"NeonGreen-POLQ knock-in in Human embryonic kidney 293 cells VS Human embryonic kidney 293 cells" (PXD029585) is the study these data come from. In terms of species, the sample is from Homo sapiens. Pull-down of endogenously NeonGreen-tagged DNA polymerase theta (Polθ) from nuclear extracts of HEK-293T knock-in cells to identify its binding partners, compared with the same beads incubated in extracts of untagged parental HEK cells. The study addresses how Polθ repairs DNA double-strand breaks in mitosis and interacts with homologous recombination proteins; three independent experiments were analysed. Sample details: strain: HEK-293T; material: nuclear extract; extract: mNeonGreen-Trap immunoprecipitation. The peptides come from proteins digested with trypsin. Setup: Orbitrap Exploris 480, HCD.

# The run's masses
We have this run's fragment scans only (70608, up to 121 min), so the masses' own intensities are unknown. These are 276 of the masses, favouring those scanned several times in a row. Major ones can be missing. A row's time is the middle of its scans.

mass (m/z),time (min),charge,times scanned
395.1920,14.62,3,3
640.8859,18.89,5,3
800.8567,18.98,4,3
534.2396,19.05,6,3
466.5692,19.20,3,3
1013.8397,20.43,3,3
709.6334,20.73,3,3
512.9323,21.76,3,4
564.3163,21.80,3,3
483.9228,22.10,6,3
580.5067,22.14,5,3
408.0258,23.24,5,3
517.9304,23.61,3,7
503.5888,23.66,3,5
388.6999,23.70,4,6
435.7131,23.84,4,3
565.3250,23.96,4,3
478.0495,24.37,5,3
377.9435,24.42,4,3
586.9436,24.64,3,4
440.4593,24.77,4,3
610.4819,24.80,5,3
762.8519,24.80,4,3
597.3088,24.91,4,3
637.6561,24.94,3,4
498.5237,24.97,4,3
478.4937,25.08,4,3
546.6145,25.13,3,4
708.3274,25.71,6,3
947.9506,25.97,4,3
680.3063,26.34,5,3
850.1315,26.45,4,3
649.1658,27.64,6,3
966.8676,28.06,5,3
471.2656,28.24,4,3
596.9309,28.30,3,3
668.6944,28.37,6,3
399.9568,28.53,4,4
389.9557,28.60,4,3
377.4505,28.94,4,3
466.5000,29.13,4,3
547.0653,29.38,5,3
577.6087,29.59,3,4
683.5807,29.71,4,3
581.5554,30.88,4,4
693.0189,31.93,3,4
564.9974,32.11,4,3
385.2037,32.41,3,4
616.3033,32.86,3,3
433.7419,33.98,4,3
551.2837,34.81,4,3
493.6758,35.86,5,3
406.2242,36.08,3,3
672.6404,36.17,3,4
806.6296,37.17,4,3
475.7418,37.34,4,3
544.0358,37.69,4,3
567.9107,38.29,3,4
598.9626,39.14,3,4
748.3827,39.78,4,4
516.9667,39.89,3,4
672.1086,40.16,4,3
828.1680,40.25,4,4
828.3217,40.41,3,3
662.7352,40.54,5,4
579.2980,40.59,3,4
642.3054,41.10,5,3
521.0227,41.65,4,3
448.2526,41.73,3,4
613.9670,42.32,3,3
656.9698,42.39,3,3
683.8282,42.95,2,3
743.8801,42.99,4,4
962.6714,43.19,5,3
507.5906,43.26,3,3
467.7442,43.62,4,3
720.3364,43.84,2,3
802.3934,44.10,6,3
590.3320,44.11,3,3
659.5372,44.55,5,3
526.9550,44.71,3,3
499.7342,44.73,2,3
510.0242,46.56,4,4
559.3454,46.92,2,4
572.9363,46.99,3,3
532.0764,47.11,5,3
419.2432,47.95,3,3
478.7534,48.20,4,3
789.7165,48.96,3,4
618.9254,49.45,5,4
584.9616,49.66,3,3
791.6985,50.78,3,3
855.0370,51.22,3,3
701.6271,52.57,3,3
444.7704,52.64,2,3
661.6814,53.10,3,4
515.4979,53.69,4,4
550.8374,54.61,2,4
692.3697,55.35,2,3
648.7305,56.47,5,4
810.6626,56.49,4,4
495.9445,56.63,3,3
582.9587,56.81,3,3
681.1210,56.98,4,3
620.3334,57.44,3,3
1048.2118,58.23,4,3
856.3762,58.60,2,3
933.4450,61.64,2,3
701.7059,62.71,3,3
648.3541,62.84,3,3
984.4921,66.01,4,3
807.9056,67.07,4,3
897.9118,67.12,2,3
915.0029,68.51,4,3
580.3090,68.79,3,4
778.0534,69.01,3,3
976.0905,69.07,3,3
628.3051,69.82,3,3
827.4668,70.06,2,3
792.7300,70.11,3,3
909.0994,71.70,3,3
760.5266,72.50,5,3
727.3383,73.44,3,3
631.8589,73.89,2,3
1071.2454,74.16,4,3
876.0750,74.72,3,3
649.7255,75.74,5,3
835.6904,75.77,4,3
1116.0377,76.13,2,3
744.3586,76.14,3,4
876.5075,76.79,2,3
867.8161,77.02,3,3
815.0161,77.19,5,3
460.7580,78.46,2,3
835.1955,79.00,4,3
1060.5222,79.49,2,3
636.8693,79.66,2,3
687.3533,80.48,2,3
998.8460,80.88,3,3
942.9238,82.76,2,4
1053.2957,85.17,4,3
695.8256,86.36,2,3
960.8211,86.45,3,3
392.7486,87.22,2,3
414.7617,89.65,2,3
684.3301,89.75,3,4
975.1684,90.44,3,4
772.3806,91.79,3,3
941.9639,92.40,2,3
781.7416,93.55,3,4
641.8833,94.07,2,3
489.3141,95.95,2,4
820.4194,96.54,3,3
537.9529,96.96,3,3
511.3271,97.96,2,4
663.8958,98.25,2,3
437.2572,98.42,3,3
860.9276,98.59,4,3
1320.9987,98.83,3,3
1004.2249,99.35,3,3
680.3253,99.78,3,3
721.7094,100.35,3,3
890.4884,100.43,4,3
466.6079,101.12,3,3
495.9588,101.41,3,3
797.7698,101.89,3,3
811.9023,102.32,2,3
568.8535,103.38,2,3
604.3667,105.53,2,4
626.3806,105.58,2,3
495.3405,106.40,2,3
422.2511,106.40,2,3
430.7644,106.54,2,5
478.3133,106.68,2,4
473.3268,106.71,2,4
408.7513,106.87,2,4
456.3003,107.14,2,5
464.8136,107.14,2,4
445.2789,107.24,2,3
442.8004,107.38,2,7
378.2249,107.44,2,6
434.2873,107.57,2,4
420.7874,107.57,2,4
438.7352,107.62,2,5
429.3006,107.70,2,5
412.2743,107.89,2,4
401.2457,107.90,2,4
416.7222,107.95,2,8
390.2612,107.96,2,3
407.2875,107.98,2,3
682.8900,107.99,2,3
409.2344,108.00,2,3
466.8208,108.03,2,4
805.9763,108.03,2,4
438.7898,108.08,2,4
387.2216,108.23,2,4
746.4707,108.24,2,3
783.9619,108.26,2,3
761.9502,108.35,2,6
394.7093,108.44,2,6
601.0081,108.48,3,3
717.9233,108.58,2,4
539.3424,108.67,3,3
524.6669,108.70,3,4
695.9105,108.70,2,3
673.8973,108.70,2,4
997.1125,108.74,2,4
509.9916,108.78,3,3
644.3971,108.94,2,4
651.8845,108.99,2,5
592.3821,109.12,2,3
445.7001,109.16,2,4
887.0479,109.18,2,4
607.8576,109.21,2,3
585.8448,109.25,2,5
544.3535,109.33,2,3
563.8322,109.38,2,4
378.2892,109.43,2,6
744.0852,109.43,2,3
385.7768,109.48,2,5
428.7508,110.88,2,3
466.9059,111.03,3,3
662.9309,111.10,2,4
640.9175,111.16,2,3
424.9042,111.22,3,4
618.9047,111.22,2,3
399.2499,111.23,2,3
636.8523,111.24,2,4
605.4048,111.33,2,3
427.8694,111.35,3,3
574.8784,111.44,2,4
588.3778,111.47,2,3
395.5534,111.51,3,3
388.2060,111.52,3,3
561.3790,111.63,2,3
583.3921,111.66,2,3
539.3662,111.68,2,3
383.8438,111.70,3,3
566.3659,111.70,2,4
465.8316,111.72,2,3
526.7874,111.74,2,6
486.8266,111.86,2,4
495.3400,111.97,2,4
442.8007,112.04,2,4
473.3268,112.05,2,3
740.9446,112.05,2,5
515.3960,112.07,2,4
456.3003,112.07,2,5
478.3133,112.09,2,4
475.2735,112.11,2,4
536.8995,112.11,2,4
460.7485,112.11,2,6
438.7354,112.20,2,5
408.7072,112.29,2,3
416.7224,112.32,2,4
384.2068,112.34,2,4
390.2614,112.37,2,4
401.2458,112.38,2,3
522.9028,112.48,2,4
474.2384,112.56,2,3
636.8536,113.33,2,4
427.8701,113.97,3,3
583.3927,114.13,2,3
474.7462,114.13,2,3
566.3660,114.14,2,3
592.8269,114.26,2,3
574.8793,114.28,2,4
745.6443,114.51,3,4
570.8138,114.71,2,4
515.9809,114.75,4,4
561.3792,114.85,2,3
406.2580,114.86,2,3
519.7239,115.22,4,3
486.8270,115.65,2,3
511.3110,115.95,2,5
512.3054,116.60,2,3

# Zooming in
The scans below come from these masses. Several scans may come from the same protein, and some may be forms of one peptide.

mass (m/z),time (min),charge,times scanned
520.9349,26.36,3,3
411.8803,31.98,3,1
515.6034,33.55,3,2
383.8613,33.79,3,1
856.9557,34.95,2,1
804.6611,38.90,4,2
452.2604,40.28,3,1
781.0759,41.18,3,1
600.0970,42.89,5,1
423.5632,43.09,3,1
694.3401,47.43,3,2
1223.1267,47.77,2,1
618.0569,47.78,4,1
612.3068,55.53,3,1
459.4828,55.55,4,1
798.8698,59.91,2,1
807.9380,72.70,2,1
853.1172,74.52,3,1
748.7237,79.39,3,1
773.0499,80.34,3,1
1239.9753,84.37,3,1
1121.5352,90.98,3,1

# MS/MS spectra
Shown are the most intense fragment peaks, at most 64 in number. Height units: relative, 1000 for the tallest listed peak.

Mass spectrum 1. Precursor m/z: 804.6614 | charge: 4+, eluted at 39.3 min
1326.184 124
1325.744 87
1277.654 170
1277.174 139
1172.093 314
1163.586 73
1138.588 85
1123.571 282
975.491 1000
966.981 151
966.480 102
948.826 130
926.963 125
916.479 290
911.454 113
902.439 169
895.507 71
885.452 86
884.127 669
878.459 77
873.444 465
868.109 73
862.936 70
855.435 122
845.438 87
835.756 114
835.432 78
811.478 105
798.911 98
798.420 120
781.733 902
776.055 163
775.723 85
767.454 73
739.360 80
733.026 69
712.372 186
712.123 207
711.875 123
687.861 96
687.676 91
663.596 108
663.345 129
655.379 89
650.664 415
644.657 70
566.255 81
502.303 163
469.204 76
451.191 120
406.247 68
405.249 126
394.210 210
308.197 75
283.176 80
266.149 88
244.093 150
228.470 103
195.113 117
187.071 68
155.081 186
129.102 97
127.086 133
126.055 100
Putative peptide: GEGAGPPPPLPPAQPGAEGGGDRGLGDRPAPKDK
ID confidence: fairly confident
Source protein: ATPase family AAA domain-containing protein 3A (ATAD3A, Q9NVI7) (or a close relative)
Interpreted peaks: {"655.379": "y6", "811.478": "y7", "406.247": "y7²⁺", "798.420": "y16²⁺", "862.936": "y17²⁺", "926.963": "y19²⁺", "975.491": "y20²⁺", "650.664": "y20³⁺", "1123.571": "y23²⁺", "1172.093": "y24²⁺", "781.733": "y24³⁺", "1277.174": "y26²⁺", "884.127": "y27³⁺", "916.479": "y28³⁺", "948.826": "y29³⁺", "187.071": "b2", "244.093": "b3", "469.204": "b6", "566.255": "b7", "873.444": "b10", "1138.588": "b13", "129.102": "y1-H2O", "966.480": "y20-H2O²⁺", "966.981": "y20-NH3²⁺", "1163.586": "y24-NH3²⁺", "451.191": "b6-H2O", "855.435": "b10-H2O", "127.086": "internal GP-CO", "155.081": "internal GP", "195.113": "internal PP", "266.149": "internal PPA", "308.197": "internal PPL", "394.210": "internal PPAQ", "405.249": "internal PPPL", "502.303": "internal PPPPL"}

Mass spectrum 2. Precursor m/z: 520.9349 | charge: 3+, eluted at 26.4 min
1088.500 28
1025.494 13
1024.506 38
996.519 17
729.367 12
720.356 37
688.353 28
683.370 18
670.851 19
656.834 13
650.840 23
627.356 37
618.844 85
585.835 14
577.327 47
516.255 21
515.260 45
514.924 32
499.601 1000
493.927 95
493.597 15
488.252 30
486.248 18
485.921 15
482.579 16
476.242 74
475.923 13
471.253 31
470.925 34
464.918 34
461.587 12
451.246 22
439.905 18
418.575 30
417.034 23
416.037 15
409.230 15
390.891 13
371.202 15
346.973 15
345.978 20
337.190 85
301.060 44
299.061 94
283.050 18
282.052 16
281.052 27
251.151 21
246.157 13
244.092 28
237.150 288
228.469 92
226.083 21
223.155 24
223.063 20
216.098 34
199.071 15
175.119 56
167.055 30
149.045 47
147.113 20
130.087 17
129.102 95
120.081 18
Putative peptide: NEM(ox)LRVEAEARAR
ID confidence: confident
Source protein: ATPase family AAA domain-containing protein 3A (ATAD3A, Q9NVI7)
Interpreted peaks: {"175.119": "y1", "246.157": "y2", "237.150": "y4²⁺", "337.190": "y6²⁺", "451.246": "y8²⁺", "585.835": "y10²⁺", "390.891": "y10³⁺", "439.905": "y11³⁺", "244.092": "b2", "1088.500": "b9", "577.327": "y10-NH3²⁺", "650.840": "y11-NH3²⁺", "226.083": "b2-H2O", "1024.506": "b9-CH4SO", "216.098": "a2", "499.601": "p-CH4SO³⁺", "515.260": "p-NH3³⁺"}

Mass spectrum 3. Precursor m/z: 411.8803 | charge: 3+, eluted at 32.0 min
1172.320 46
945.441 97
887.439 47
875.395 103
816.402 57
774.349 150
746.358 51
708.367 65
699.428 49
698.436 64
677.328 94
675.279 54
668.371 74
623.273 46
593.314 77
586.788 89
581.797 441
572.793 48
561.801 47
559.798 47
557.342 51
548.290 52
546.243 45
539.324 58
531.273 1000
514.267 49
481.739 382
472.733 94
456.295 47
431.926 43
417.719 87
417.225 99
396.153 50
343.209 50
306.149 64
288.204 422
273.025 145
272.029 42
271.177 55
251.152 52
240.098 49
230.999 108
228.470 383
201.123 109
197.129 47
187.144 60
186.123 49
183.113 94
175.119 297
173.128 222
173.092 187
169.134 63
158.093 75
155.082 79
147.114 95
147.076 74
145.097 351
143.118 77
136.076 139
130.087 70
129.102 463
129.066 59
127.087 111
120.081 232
Putative peptide: ATVEREMELR
ID confidence: confident
Source protein: ATPase family AAA domain-containing protein 3A (ATAD3A, Q9NVI7) (or a close relative)
Interpreted peaks: {"175.119": "y1", "288.204": "y2", "548.290": "y4", "677.328": "y5", "481.739": "y7²⁺", "531.273": "y8²⁺", "581.797": "y9²⁺", "173.092": "b2", "158.093": "y1-NH3", "271.177": "y2-NH3", "816.402": "y6-NH3", "945.441": "y7-NH3", "472.733": "y7-H2O²⁺", "572.793": "y9-H2O²⁺", "155.082": "b2-H2O", "145.097": "a2", "173.128": "internal TV-CO", "183.113": "internal TV-H2O", "201.123": "internal TV"}

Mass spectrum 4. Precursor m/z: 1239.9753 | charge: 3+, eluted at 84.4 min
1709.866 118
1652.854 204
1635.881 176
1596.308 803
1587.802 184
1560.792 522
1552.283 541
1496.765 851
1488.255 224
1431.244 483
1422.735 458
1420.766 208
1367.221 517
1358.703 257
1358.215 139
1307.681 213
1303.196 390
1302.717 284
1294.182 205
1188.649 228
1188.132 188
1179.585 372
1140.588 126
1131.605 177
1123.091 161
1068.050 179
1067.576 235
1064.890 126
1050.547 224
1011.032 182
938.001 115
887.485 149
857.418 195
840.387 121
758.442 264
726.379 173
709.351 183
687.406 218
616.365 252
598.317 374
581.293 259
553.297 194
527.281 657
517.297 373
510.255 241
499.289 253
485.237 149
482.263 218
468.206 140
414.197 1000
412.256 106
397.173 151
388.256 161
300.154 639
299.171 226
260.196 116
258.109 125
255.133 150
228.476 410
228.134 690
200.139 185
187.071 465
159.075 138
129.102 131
Putative peptide: DALNLAQMQEQTLQLEQQSKLKEYEAAVEQLK
ID confidence: confident
Source protein: ATPase family AAA domain-containing protein 3A (ATAD3A, Q9NVI7)
Interpreted peaks: {"260.196": "y2", "388.256": "y3", "517.297": "y4", "616.365": "y5", "687.406": "y6", "758.442": "y7", "887.485": "y8", "1050.547": "y9", "1179.585": "y10", "1307.681": "y11", "1420.766": "y12", "1635.881": "y14", "1011.032": "y17²⁺", "1067.576": "y18²⁺", "1131.605": "y19²⁺", "1188.132": "y20²⁺", "1302.717": "y22²⁺", "1367.221": "y23²⁺", "1431.244": "y24²⁺", "1496.765": "y25²⁺", "1560.792": "y26²⁺", "1596.308": "y27²⁺", "1652.854": "y28²⁺", "1709.866": "y29²⁺", "187.071": "b2", "300.154": "b3", "414.197": "b4", "527.281": "b5", "598.317": "b6", "726.379": "b7", "857.418": "b8", "129.102": "y1-H2O", "499.289": "y4-H2O", "938.001": "y16-NH3²⁺", "1123.091": "y19-NH3²⁺", "1294.182": "y22-NH3²⁺", "1358.215": "y23-H2O²⁺", "1358.703": "y23-NH3²⁺", "1422.735": "y24-NH3²⁺", "1488.255": "y25-NH3²⁺", "1552.283": "y26-NH3²⁺", "1587.802": "y27-NH3²⁺", "397.173": "b4-NH3", "510.255": "b5-NH3", "581.293": "b6-NH3", "709.351": "b7-NH3", "840.387": "b8-NH3", "159.075": "a2", "200.139": "internal LN-CO", "228.134": "internal LN", "258.109": "internal QE", "299.171": "internal ALN", "412.256": "internal ALNL"}

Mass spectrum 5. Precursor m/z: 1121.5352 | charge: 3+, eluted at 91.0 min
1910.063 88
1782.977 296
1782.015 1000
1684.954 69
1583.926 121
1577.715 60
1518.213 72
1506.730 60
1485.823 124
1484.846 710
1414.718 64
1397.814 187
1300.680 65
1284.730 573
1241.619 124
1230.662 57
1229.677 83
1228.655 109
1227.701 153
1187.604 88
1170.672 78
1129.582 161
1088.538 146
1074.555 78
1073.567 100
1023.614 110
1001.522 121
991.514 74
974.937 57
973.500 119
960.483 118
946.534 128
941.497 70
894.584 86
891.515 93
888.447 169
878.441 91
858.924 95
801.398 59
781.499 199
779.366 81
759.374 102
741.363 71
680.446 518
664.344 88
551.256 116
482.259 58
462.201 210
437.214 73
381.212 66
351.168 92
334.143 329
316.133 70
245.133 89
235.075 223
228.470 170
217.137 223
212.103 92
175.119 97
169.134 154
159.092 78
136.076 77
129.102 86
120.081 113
Putative peptide: MPVGDFFEERDTPEGLQWVQLSAEEIPSR
ID confidence: fairly confident
Source protein: Bromodomain adjacent to zinc finger domain protein 2A (BAZ2A, Q9UIF9)
Interpreted peaks: {"175.119": "y1", "801.398": "y7", "888.447": "y8", "1001.522": "y9", "1129.582": "y10", "1228.655": "y11", "1414.718": "y12", "1518.213": "y26²⁺", "974.937": "b17²⁺", "120.081": "Imm-F", "159.092": "Imm-W"}
Further peaks fit a co-eluting peptide: M(ox)SVQPTVSLGGFEITPPVVLR, 2+, precursor 1122.11. Ions: b2 235.075, b3 334.143, b4 462.201, y6 680.446, y9 1023.614, y11 1227.701, y12 1284.730, y13 1397.814, y14 1484.846, y16 1684.954, y17 1782.015, y18 1910.063

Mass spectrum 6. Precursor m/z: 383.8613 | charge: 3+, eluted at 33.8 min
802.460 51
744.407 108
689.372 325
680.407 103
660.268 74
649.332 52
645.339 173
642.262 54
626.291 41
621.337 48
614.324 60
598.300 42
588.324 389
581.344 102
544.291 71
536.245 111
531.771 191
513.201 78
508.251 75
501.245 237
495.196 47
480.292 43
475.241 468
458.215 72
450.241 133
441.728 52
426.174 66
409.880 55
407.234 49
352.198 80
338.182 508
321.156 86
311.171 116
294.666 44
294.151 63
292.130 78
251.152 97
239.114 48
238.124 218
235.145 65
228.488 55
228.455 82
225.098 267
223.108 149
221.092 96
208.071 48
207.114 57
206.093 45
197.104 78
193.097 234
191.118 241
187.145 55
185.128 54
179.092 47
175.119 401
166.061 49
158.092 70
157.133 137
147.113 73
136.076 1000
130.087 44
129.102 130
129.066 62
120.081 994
Putative peptide: QQMILEEMK
ID confidence: tentative
Source protein: Bromodomain adjacent to zinc finger domain protein 2A (BAZ2A, Q9UIF9), if the peptide is right
Interpreted peaks: {"147.113": "y1", "536.245": "y4", "649.332": "y5", "501.245": "b4", "614.324": "b5", "129.102": "y1-H2O", "130.087": "y1-NH3", "744.407": "y6-H2O", "239.114": "b2-H2O"}
Further peaks fit a co-eluting peptide: AFSHSSNLTLHYR, 4+, precursor 383.95. Ions: y1 175.119, y2 338.182, y3 475.241, y4 588.324, y5 689.372, y6 802.460

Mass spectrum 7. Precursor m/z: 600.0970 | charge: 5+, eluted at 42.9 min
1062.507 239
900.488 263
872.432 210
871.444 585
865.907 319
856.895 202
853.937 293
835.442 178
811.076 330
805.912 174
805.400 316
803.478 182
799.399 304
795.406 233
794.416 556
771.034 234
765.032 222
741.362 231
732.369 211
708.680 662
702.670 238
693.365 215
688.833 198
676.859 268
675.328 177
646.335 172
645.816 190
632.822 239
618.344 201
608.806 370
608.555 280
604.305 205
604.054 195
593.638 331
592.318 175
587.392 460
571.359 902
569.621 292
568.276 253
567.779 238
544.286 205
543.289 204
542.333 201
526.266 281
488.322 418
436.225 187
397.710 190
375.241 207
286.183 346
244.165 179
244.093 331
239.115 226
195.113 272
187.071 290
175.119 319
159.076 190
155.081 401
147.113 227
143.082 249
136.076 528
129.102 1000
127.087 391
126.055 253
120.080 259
Putative peptide: none found

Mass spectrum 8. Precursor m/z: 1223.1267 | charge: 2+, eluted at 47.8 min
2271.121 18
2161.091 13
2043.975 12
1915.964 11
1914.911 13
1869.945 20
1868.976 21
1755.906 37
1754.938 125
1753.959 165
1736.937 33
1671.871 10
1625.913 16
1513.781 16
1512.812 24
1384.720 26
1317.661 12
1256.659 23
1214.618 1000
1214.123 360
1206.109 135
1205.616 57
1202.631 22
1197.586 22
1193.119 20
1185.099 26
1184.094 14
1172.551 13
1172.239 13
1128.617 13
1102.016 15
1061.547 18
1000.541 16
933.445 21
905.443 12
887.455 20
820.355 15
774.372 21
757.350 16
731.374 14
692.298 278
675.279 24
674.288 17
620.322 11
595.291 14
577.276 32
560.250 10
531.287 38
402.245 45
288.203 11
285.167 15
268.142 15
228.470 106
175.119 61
Putative peptide: QRYEDQLKQQQLLNEENLR
ID confidence: confident
Source protein: ATPase family AAA domain-containing protein 3A (ATAD3A, Q9NVI7) (or a close relative)
Interpreted peaks: {"175.119": "y1", "288.203": "y2", "402.245": "y3", "531.287": "y4", "774.372": "y6", "887.455": "y7", "1000.541": "y8", "1128.617": "y9", "1256.659": "y10", "1384.720": "y11", "1512.812": "y12", "1625.913": "y13", "1753.959": "y14", "1868.976": "y15", "2161.091": "y17", "285.167": "b2", "577.276": "b4", "692.298": "b5", "820.355": "b6", "933.445": "b7", "1061.547": "b8", "595.291": "b9²⁺", "1317.661": "b10", "1671.871": "b13", "2043.975": "b16", "2271.121": "b18", "757.350": "y6-NH3", "620.322": "y10-NH3²⁺", "1736.937": "y14-NH3", "268.142": "b2-NH3", "560.250": "b4-NH3", "674.288": "b5-H2O", "675.279": "b5-NH3", "1172.551": "b9-NH3", "905.443": "a7", "1214.123": "p-H2O²⁺", "1214.618": "p-NH3²⁺"}

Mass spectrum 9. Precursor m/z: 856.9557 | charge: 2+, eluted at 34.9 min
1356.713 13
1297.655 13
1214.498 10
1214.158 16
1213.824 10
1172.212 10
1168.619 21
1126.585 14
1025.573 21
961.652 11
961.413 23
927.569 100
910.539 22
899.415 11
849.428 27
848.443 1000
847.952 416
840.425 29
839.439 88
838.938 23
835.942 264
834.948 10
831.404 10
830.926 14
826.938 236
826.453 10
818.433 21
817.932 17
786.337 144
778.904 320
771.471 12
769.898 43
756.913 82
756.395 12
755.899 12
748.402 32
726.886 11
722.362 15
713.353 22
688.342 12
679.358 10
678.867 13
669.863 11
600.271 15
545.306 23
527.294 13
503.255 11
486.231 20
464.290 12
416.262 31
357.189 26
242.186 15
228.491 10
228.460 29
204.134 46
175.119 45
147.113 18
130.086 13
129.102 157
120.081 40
Putative peptide: AERENADIIREQIR
ID confidence: confident
Source protein: ATPase family AAA domain-containing protein 3A (ATAD3A, Q9NVI7) (or a close relative)
Interpreted peaks: {"175.119": "y1", "416.262": "y3", "545.306": "y4", "927.569": "y7", "464.290": "y7²⁺", "1356.713": "y11", "678.867": "y11²⁺", "756.913": "y12²⁺", "357.189": "b3", "486.231": "b4", "600.271": "b5", "786.337": "b7", "899.415": "b8", "1168.619": "b10", "1297.655": "b11", "713.353": "b12²⁺", "769.898": "b13²⁺", "527.294": "y4-H2O", "910.539": "y7-NH3", "1025.573": "y8-NH3", "669.863": "y11-H2O²⁺", "748.402": "y12-NH3²⁺", "847.952": "p-H2O²⁺", "848.443": "p-NH3²⁺"}

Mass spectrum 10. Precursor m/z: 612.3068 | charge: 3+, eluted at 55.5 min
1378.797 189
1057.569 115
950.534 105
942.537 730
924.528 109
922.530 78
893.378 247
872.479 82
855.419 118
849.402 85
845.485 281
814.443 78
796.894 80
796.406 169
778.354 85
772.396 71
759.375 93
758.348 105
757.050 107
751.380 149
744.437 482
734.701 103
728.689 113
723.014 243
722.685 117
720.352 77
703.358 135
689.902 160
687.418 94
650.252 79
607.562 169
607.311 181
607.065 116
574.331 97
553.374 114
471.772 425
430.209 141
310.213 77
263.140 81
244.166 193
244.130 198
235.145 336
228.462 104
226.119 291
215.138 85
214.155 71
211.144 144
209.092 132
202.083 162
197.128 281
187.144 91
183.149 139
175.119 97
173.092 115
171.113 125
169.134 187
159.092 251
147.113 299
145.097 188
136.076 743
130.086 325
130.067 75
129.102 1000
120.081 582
Putative peptide: DKWSNFDPTGLERAAK
ID confidence: confident
Source protein: ATPase family AAA domain-containing protein 3A (ATAD3A, Q9NVI7) (or a close relative)
Interpreted peaks: {"147.113": "y1", "145.097": "y3²⁺", "574.331": "y5", "687.418": "y6", "744.437": "y7", "845.485": "y8", "942.537": "y9", "471.772": "y9²⁺", "1057.569": "y10", "703.358": "y13²⁺", "244.130": "b2", "430.209": "b3", "778.354": "b6", "893.378": "b7", "129.102": "y1-H2O", "130.086": "y1-NH3", "924.528": "y9-H2O", "226.119": "b2-H2O", "171.113": "internal GL", "202.083": "internal SN", "120.081": "Imm-F", "159.092": "Imm-W"}

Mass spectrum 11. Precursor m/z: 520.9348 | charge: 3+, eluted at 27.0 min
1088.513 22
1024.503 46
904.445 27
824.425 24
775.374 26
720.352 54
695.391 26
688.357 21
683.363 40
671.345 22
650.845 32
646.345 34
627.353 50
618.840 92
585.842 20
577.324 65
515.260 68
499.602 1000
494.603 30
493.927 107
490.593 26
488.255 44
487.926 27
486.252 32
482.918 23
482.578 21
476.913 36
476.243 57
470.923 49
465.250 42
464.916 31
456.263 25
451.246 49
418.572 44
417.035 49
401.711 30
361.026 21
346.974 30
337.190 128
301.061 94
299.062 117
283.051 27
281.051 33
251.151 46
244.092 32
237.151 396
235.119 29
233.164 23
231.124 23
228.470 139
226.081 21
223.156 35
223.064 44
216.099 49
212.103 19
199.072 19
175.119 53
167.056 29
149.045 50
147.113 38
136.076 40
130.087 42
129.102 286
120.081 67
Same precursor as scan 2. Shared peaks include that scan's b2, b9, y1, y4²⁺, y6²⁺, y8²⁺ and y10²⁺.
Putative peptide: NEM(ox)LRVEAEARAR
ID confidence: confident
Source protein: ATPase family AAA domain-containing protein 3A (ATAD3A, Q9NVI7)
Interpreted peaks: {"175.119": "y1", "237.151": "y4²⁺", "337.190": "y6²⁺", "401.711": "y7²⁺", "451.246": "y8²⁺", "585.842": "y10²⁺", "482.918": "y12³⁺", "244.092": "b2", "1088.513": "b9", "456.263": "y4-NH3", "577.324": "y10-NH3²⁺", "650.845": "y11-NH3²⁺", "226.081": "b2-H2O", "824.425": "b7-CH4SO", "1024.503": "b9-CH4SO", "216.099": "a2", "499.602": "p-CH4SO³⁺", "515.260": "p-NH3³⁺"}

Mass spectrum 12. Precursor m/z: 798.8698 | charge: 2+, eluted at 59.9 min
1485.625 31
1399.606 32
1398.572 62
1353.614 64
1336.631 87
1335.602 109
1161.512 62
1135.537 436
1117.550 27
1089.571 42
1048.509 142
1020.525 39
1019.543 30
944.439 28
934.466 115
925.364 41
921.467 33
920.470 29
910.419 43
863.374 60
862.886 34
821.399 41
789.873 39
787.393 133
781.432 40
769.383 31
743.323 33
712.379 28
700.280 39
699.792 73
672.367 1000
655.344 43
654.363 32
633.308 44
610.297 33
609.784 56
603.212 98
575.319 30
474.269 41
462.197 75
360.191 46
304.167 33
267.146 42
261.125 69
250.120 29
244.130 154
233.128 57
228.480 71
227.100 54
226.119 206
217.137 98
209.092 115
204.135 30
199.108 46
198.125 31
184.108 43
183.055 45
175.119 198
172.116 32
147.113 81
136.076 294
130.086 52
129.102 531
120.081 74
Putative peptide: DKW(diox)SNFDPTGLER
ID confidence: fairly confident
Source protein: ATPase family AAA domain-containing protein 3A (ATAD3A, Q9NVI7) (or a close relative)
Interpreted peaks: {"175.119": "y1", "304.167": "y2", "474.269": "y4", "575.319": "y5", "672.367": "y6", "787.393": "y7", "934.466": "y8", "1048.509": "y9", "1135.537": "y10", "1353.614": "y11", "244.130": "b2", "462.197": "b3", "925.364": "b7", "654.363": "y6-H2O", "655.344": "y6-NH3", "769.383": "y7-H2O", "1335.602": "y11-H2O", "226.119": "b2-H2O", "227.100": "b2-NH3", "789.873": "p-H2O²⁺", "199.108": "internal PT", "120.081": "Imm-F"}

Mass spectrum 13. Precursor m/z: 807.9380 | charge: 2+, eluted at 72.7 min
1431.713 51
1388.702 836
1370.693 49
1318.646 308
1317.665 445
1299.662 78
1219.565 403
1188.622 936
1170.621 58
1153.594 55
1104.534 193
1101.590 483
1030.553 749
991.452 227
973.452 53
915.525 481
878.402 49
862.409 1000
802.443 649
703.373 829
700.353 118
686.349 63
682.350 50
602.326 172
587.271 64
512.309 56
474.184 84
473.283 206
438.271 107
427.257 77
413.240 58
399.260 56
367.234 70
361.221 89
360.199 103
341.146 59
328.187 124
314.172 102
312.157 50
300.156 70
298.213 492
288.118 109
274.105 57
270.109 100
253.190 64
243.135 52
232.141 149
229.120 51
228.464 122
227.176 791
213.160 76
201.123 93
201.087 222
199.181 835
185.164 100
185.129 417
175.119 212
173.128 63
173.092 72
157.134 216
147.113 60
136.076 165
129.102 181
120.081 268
Putative peptide: LLAESADLVTELQGR
ID confidence: confident
Source protein: NAD-dependent protein deacetylase sirtuin-7 (SIRT7, Q9NRC8)
Interpreted peaks: {"175.119": "y1", "232.141": "y2", "360.199": "y3", "473.283": "y4", "602.326": "y5", "703.373": "y6", "802.443": "y7", "915.525": "y8", "1030.553": "y9", "1101.590": "y10", "1188.622": "y11", "1317.665": "y12", "1388.702": "y13", "227.176": "b2", "298.213": "b3", "427.257": "b4", "700.353": "b7", "686.349": "y6-NH3", "1170.621": "y11-H2O", "1299.662": "y12-H2O", "1370.693": "y13-H2O", "199.181": "a2", "399.260": "a4", "173.092": "internal AE-CO", "173.128": "internal VT-CO", "185.164": "internal LV-CO", "201.087": "internal AE", "201.123": "internal VT", "213.160": "internal LV", "229.120": "internal DL", "243.135": "internal EL", "270.109": "internal AES-H2O", "274.105": "internal SAD", "288.118": "internal AES", "300.156": "internal ADL", "314.172": "internal LAE", "328.187": "internal DLV"}
Further peaks fit a co-eluting peptide: AILVDLEPGTMDSVR, 2+, precursor 808.42. Ions: b2 185.129, y3 361.221, b5 512.309, y8 862.409, y9 991.452, y10 1104.534, y11 1219.565, y13 1431.713

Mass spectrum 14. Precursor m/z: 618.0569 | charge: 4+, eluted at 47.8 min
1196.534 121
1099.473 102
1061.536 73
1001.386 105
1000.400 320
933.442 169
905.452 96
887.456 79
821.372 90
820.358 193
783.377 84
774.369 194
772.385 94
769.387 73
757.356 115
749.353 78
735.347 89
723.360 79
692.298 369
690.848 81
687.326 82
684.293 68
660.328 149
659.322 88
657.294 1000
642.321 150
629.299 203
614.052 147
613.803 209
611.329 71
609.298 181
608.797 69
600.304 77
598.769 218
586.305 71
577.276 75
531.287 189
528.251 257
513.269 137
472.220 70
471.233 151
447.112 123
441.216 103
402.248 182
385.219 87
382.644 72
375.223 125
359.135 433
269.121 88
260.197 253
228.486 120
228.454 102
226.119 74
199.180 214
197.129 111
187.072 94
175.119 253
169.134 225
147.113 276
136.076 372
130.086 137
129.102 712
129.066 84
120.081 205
Putative peptide: no reliable match

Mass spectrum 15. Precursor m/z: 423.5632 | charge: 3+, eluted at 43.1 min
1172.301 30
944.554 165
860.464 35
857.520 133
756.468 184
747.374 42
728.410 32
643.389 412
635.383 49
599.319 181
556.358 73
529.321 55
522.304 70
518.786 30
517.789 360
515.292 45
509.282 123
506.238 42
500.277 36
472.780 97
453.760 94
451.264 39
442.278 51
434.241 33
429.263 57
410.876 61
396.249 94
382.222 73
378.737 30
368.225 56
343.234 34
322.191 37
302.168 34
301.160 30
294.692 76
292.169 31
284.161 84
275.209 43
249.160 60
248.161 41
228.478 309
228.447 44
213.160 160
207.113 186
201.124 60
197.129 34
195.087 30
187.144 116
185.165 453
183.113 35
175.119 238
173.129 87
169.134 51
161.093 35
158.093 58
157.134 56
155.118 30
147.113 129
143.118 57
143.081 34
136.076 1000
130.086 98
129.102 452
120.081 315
Putative peptide: AYQDRLAYLR
ID confidence: confident
Source protein: Ras GTPase-activating-like protein IQGAP1 (IQGAP1, P46940)
Interpreted peaks: {"175.119": "y1", "451.264": "y3", "522.304": "y4", "635.383": "y5", "396.249": "y6²⁺", "453.760": "y7²⁺", "517.789": "y8²⁺", "599.319": "y9²⁺", "747.374": "b6", "158.093": "y1-NH3", "434.241": "y3-NH3", "509.282": "y8-NH3²⁺", "207.113": "a2", "136.076": "Imm-Y"}
Further peaks fit a co-eluting peptide: LVLSTLSGRPVK, 3+, precursor 423.93. Ions: y1 147.113, b2 213.160, y3 343.234, y5 556.358, y6 643.389, y7 756.468, y8 857.520, y9 944.554

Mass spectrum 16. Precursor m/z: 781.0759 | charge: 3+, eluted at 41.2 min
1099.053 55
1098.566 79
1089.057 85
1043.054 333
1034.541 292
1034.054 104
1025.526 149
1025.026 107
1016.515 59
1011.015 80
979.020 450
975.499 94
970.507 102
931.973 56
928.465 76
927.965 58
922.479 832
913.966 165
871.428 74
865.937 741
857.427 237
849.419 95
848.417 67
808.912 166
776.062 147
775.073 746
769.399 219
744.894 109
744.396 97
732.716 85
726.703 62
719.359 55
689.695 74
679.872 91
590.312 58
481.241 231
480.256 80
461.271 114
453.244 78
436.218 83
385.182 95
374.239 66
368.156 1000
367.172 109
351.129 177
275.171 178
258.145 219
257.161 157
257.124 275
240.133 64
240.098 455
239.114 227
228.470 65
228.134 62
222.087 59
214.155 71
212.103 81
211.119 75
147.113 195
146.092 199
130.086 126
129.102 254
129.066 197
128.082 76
Putative peptide: QQQLLNEENLRKQEESVQK
ID confidence: confident
Source protein: ATPase family AAA domain-containing protein 3A (ATAD3A, Q9NVI7) (or a close relative)
Interpreted peaks: {"147.113": "y1", "275.171": "y2", "374.239": "y3", "461.271": "y4", "590.312": "y5", "719.359": "y6", "679.872": "y11²⁺", "744.396": "y12²⁺", "808.912": "y13²⁺", "865.937": "y14²⁺", "922.479": "y15²⁺", "979.020": "y16²⁺", "1043.054": "y17²⁺", "257.124": "b2", "385.182": "b3", "129.102": "y1-H2O", "130.086": "y1-NH3", "257.161": "y2-H2O", "258.145": "y2-NH3", "857.427": "y14-NH3²⁺", "913.966": "y15-NH3²⁺", "970.507": "y16-NH3²⁺", "1034.054": "y17-H2O²⁺", "1034.541": "y17-NH3²⁺", "1098.566": "y18-NH3²⁺", "239.114": "b2-H2O", "240.098": "b2-NH3", "367.172": "b3-H2O", "368.156": "b3-NH3", "480.256": "b4-H2O", "481.241": "b4-NH3", "931.973": "b15-H2O²⁺", "1025.026": "b17-H2O²⁺", "1089.057": "b18-H2O²⁺", "775.073": "p-H2O³⁺", "228.134": "internal LN", "744.894": "y12²⁺+i", "1025.526": "b17-H2O²⁺+i"}

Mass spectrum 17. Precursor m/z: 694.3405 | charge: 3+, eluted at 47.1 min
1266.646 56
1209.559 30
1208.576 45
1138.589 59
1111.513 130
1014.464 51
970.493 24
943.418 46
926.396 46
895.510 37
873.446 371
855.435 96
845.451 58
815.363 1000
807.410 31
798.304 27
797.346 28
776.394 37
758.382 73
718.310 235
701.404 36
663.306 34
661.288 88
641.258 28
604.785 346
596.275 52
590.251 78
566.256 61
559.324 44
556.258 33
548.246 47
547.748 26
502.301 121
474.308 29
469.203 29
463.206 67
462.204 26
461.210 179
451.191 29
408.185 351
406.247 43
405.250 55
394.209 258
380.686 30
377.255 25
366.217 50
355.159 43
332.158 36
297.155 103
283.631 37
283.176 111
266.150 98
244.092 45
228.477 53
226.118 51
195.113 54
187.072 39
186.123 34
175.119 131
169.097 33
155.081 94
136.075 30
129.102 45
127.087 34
Against scan 1, the neutral mass is about 1134.62 Da lighter. The peaks in common include that scan's b2, b3, b6, b7, b10 and b13. Moved by the same mass, divided by the ion's charge: scan 1's y20²⁺ to 408.185 (y9²⁺ here), y23²⁺ to 556.258 (y12²⁺ here), y24²⁺ to 604.785 (y13²⁺ here).
Putative peptide: GEGAGPPPPLPPAQPGAEGGGDR
ID confidence: confident
Source protein: ATPase family AAA domain-containing protein 3A (ATAD3A, Q9NVI7) (or a close relative)
Interpreted peaks: {"175.119": "y1", "461.210": "y5", "590.251": "y6", "661.288": "y7", "718.310": "y8", "815.363": "y9", "408.185": "y9²⁺", "943.418": "y10", "1014.464": "y11", "1111.513": "y12", "556.258": "y12²⁺", "604.785": "y13²⁺", "758.382": "y16²⁺", "855.435": "y18²⁺", "187.072": "b2", "244.092": "b3", "469.203": "b6", "566.256": "b7", "663.306": "b8", "873.446": "b10", "970.493": "b11", "1138.589": "b13", "1266.646": "b14", "797.346": "y9-H2O", "926.396": "y10-NH3", "463.206": "y10-H2O²⁺", "547.748": "y12-NH3²⁺", "596.275": "y13-NH3²⁺", "451.191": "b6-H2O", "548.246": "b7-H2O", "845.451": "a10", "127.087": "internal GP-CO", "155.081": "internal GP", "169.097": "internal PA", "195.113": "internal PP", "226.118": "internal QP", "266.150": "internal PPA", "297.155": "internal PAQ", "355.159": "internal PGAE", "394.209": "internal PPAQ", "405.250": "internal PPPL", "502.301": "internal PPPPL"}

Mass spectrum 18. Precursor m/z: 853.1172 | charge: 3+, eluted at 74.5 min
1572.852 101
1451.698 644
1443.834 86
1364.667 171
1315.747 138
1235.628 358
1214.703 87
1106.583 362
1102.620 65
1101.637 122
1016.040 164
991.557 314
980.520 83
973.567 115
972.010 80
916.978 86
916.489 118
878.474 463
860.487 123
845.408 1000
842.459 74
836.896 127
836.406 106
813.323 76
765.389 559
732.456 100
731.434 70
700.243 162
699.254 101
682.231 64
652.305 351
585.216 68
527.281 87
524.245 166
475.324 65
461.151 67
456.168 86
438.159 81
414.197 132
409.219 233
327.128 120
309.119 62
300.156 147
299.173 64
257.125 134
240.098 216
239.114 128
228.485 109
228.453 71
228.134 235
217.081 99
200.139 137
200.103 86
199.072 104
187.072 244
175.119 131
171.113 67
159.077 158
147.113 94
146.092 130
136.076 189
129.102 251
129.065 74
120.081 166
Against scan 4, this peptide measures about 1160.57 Da lighter. The peaks in common include scan 4's b2, b3, b4 and b5. Moved by the same mass, divided by the ion's charge: scan 4's y25²⁺ to 916.489 (y15²⁺ here), y26²⁺ to 980.520 (y16²⁺ here), y27²⁺ to 1016.040 (y17²⁺ here).
Putative peptide: DALNLAQMQEQTLQLEQQSKLK
ID confidence: confident
Source protein: ATPase family AAA domain-containing protein 3A (ATAD3A, Q9NVI7) (or a close relative)
Interpreted peaks: {"147.113": "y1", "475.324": "y4", "731.434": "y6", "860.487": "y7", "973.567": "y8", "1101.637": "y9", "1214.703": "y10", "1315.747": "y11", "1443.834": "y12", "1572.852": "y13", "916.489": "y15²⁺", "980.520": "y16²⁺", "1016.040": "y17²⁺", "187.072": "b2", "300.156": "b3", "414.197": "b4", "527.281": "b5", "129.102": "y1-H2O", "842.459": "y7-H2O", "972.010": "y16-NH3²⁺", "159.077": "a2", "299.173": "internal ALN"}

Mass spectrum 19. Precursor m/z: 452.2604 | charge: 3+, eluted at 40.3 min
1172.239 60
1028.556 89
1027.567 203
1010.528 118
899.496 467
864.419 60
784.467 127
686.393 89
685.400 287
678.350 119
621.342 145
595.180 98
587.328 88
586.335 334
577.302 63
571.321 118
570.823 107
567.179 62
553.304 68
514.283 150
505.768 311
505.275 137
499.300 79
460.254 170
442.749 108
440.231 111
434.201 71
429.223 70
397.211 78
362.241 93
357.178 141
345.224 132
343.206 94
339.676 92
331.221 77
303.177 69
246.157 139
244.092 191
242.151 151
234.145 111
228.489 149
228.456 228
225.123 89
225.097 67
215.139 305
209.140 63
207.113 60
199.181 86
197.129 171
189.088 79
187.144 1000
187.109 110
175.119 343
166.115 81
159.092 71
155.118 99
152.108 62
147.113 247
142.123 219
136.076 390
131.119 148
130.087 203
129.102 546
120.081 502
Putative peptide: ITLQDVVSHSKK
ID confidence: confident
Source protein: Ras GTPase-activating-like protein IQGAP1 (IQGAP1, P46940)
Interpreted peaks: {"147.113": "y1", "362.241": "y3", "499.300": "y4", "586.335": "y5", "685.400": "y6", "343.206": "y6²⁺", "784.467": "y7", "899.496": "y8", "1027.567": "y9", "514.283": "y9²⁺", "570.823": "y10²⁺", "621.342": "y11²⁺", "215.139": "b2", "129.102": "y1-H2O", "130.087": "y1-NH3", "1010.528": "y9-NH3", "505.275": "y9-H2O²⁺", "505.768": "y9-NH3²⁺", "197.129": "b2-H2O", "553.304": "b5-H2O", "187.144": "a2", "187.109": "internal VS", "225.097": "internal SH", "242.151": "internal LQ", "244.092": "internal QD", "357.178": "internal LQD", "571.321": "y10²⁺+i"}

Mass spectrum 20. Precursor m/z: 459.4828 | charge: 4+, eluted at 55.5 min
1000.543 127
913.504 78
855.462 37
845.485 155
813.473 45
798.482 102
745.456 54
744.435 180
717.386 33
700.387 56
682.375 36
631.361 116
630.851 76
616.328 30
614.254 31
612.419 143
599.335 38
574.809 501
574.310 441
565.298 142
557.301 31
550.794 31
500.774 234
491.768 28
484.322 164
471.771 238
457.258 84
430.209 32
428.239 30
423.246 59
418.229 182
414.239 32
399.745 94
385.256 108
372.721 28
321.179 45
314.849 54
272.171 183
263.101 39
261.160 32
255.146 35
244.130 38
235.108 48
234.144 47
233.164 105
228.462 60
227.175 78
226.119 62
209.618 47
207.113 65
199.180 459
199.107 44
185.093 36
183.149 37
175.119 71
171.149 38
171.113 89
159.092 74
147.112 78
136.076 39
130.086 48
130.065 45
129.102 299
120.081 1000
The same neutral mass as scan 10, in a different charge state and at about the same time. Shared peaks include that scan's b2, b3, y1, y7, y8 and y9²⁺.
Putative peptide: DKWSNFDPTGLERAAK
ID confidence: fairly confident
Source protein: ATPase family AAA domain-containing protein 3A (ATAD3A, Q9NVI7) (or a close relative)
Interpreted peaks: {"147.112": "y1", "744.435": "y7", "372.721": "y7²⁺", "845.485": "y8", "423.246": "y8²⁺", "471.771": "y9²⁺", "314.849": "y9³⁺", "244.130": "b2", "430.209": "b3", "129.102": "y1-H2O", "130.086": "y1-NH3", "557.301": "y5-NH3", "414.239": "y8-H2O²⁺", "226.119": "b2-H2O", "614.254": "b5-NH3", "120.081": "Imm-F", "159.092": "Imm-W"}
Further peaks fit a co-eluting peptide: LLFSDGEKVIPR, 3+, precursor 458.60. Ions: y1 175.119, b2 227.175, y2 272.171, y3 385.256, y4 484.322, y5 612.419, y7 798.482, y8 913.504, y9 1000.543

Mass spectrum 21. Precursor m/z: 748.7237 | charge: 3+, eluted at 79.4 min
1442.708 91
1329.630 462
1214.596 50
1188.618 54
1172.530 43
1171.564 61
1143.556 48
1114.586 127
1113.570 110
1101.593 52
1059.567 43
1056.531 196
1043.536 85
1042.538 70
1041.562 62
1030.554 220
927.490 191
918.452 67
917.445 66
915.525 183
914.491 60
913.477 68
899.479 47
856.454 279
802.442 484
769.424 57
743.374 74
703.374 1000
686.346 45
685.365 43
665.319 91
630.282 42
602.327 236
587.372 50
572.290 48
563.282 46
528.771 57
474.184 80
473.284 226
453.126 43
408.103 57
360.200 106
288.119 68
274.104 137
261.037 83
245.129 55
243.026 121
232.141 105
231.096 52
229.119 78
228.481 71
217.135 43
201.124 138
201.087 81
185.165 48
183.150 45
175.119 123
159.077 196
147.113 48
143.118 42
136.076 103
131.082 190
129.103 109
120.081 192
Compared with scan 13, this peptide measures about 629.29 Da heavier. Recurring here: that scan's y4, y5, y6, y7, y8, y9, y10 and y11. Shifted by that mass: scan 13's b2 to 856.454 (b8 here), b3 to 927.490 (b9 here), b4 to 1056.531 (b10 here), b7 to 1329.630 (b13 here).
Putative peptide: SAEEGRLLAESADLVTELQGR
ID confidence: confident
Source protein: NAD-dependent protein deacetylase sirtuin-7 (SIRT7, Q9NRC8)
Interpreted peaks: {"175.119": "y1", "232.141": "y2", "360.200": "y3", "473.284": "y4", "602.327": "y5", "703.374": "y6", "802.442": "y7", "915.525": "y8", "1030.554": "y9", "1101.593": "y10", "1188.618": "y11", "914.491": "y17²⁺", "1043.536": "y19²⁺", "159.077": "b2", "288.119": "b3", "474.184": "b5", "630.282": "b6", "743.374": "b7", "856.454": "b8", "927.490": "b9", "1056.531": "b10", "528.771": "b10²⁺", "1143.556": "b11", "572.290": "b11²⁺", "1214.596": "b12", "1329.630": "b13", "665.319": "b13²⁺", "1442.708": "b14", "685.365": "y6-H2O", "686.346": "y6-NH3", "563.282": "b11-H2O²⁺", "131.082": "a2", "201.087": "internal AE", "201.124": "internal VT", "229.119": "internal DL", "231.096": "internal TE", "274.104": "internal SAD"}

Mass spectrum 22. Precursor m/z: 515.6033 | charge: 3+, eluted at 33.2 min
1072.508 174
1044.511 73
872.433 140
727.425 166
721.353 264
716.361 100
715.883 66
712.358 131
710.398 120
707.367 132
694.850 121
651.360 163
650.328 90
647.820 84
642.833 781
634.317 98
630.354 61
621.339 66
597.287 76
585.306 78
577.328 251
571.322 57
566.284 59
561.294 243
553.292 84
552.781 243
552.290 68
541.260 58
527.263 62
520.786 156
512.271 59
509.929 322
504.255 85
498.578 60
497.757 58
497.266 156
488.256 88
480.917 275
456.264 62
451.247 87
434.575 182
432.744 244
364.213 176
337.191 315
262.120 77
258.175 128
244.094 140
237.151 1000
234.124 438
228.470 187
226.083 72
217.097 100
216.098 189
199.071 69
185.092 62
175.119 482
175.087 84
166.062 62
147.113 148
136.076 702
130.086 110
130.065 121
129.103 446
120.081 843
Against scan 11, this peptide measures about 15.99 Da lighter. Recurring here: that scan's b2, y1, y4²⁺, y6²⁺ and y8²⁺. Shifted by that mass: that scan's b9 to 1072.508.
Putative peptide: NEMLRVEAEARAR
ID confidence: confident
Source protein: ATPase family AAA domain-containing protein 3A (ATAD3A, Q9NVI7)
Interpreted peaks: {"175.119": "y1", "237.151": "y4²⁺", "337.191": "y6²⁺", "451.247": "y8²⁺", "651.360": "y11²⁺", "434.575": "y11³⁺", "715.883": "y12²⁺", "244.094": "b2", "872.433": "b7", "1072.508": "b9", "650.328": "b11²⁺", "456.264": "y4-NH3", "585.306": "y5-NH3", "520.786": "y9-NH3²⁺", "577.328": "y10-NH3²⁺", "707.367": "y12-NH3²⁺", "226.083": "b2-H2O", "216.098": "a2", "1044.511": "a9", "509.929": "p-NH3³⁺"}

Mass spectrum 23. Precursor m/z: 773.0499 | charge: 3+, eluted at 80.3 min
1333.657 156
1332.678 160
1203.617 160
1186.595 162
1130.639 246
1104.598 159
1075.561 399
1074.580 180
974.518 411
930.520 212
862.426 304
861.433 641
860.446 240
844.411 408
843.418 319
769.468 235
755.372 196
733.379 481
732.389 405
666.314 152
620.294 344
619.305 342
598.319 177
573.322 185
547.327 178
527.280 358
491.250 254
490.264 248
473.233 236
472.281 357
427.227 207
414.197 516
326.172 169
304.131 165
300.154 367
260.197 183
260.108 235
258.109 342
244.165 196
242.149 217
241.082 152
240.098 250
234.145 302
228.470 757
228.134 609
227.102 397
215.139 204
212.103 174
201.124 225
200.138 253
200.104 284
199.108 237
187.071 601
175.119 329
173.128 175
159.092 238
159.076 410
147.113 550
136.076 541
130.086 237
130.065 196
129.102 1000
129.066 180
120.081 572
Compared with scan 18, the neutral mass is about 240.20 Da lighter. The peaks in common include scan 18's b2, b3, b4, b5 and y1. Shifted by that mass: scan 18's y9 to 861.433 (y7 here), y10 to 974.518 (y8 here), y11 to 1075.561 (y9 here), y12 to 1203.617 (y10 here), y13 to 1332.678 (y11 here).
Putative peptide: DALNLAQMQEQTLQ(deam)LEQQSK
ID confidence: leaning
Also possible: DALNLAQMQEQTLQLEQQ(deam)SK (doubtful); DALNLAQMQEQTLQLEQ(deam)QSK (doubtful)
Source protein: ATPase family AAA domain-containing protein 3A (ATAD3A, Q9NVI7) (or a close relative)
Interpreted peaks (best match): {"147.113": "y1", "234.145": "y2", "490.264": "y4", "619.305": "y5", "732.389": "y6", "861.433": "y7", "974.518": "y8", "1075.561": "y9", "1203.617": "y10", "1332.678": "y11", "187.071": "b2", "300.154": "b3", "414.197": "b4", "527.280": "b5", "598.319": "b6", "129.102": "y1-H2O", "130.086": "y1-NH3", "473.233": "y4-NH3", "843.418": "y7-H2O", "844.411": "y7-NH3", "1186.595": "y10-NH3", "159.076": "a2"}

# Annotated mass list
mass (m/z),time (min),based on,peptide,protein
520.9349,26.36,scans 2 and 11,NEM(ox)LRVEAEARAR,ATAD3A
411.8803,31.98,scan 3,ATVEREMELR,ATAD3A (or a close relative)
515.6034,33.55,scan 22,NEMLRVEAEARAR,ATAD3A
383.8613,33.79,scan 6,QQMILEEMK (uncertain),"BAZ2A, if the peptide is right"
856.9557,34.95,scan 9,AERENADIIREQIR,ATAD3A (or a close relative)
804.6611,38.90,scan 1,GEGAGPPPPLPPAQPGAEGGGDRGLGDRPAPKDK,ATAD3A (or a close relative)
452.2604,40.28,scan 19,ITLQDVVSHSKK,IQGAP1
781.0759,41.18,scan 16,QQQLLNEENLRKQEESVQK,ATAD3A (or a close relative)
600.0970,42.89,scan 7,unlabelled,-
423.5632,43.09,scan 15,AYQDRLAYLR,IQGAP1
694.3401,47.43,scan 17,GEGAGPPPPLPPAQPGAEGGGDR,ATAD3A (or a close relative)
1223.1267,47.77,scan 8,QRYEDQLKQQQLLNEENLR,ATAD3A (or a close relative)
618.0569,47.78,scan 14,unlabelled,-
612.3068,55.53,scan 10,DKWSNFDPTGLERAAK,ATAD3A (or a close relative)
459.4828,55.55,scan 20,DKWSNFDPTGLERAAK,ATAD3A (or a close relative)
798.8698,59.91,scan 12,DKW(diox)SNFDPTGLER,ATAD3A (or a close relative)
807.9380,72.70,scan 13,LLAESADLVTELQGR,SIRT7
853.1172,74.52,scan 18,DALNLAQMQEQTLQLEQQSKLK,ATAD3A (or a close relative)
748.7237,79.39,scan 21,SAEEGRLLAESADLVTELQGR,SIRT7
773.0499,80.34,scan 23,DALNLAQMQEQTLQ(deam)LEQQSK (site uncertain),ATAD3A (or a close relative)
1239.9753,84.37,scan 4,DALNLAQMQEQTLQLEQQSKLKEYEAAVEQLK,ATAD3A
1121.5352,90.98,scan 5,MPVGDFFEERDTPEGLQWVQLSAEEIPSR,BAZ2A

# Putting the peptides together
- Scans 1, 2, 3, 4, 8, 9, 10, 11, 12, 16, 17, 18, 20, 22 and 23: 12 peptides of ATPase family AAA domain-containing protein 3A (ATAD3A, Q9NVI7). These scans cover residues 13-60, 73-104, 139-165, 172-181, 184-196 and 199-212 of its 586 residues. 10 of the peptides could also come from a close relative.
- Scans 13 and 21: 2 peptides of NAD-dependent protein deacetylase sirtuin-7 (SIRT7, Q9NRC8). These scans cover residues 44-64 of its 400 residues.
- Scans 15 and 19: 2 peptides of Ras GTPase-activating-like protein IQGAP1 (IQGAP1, P46940). These scans cover residues 794-803 and 925-936 of its 1657 residues.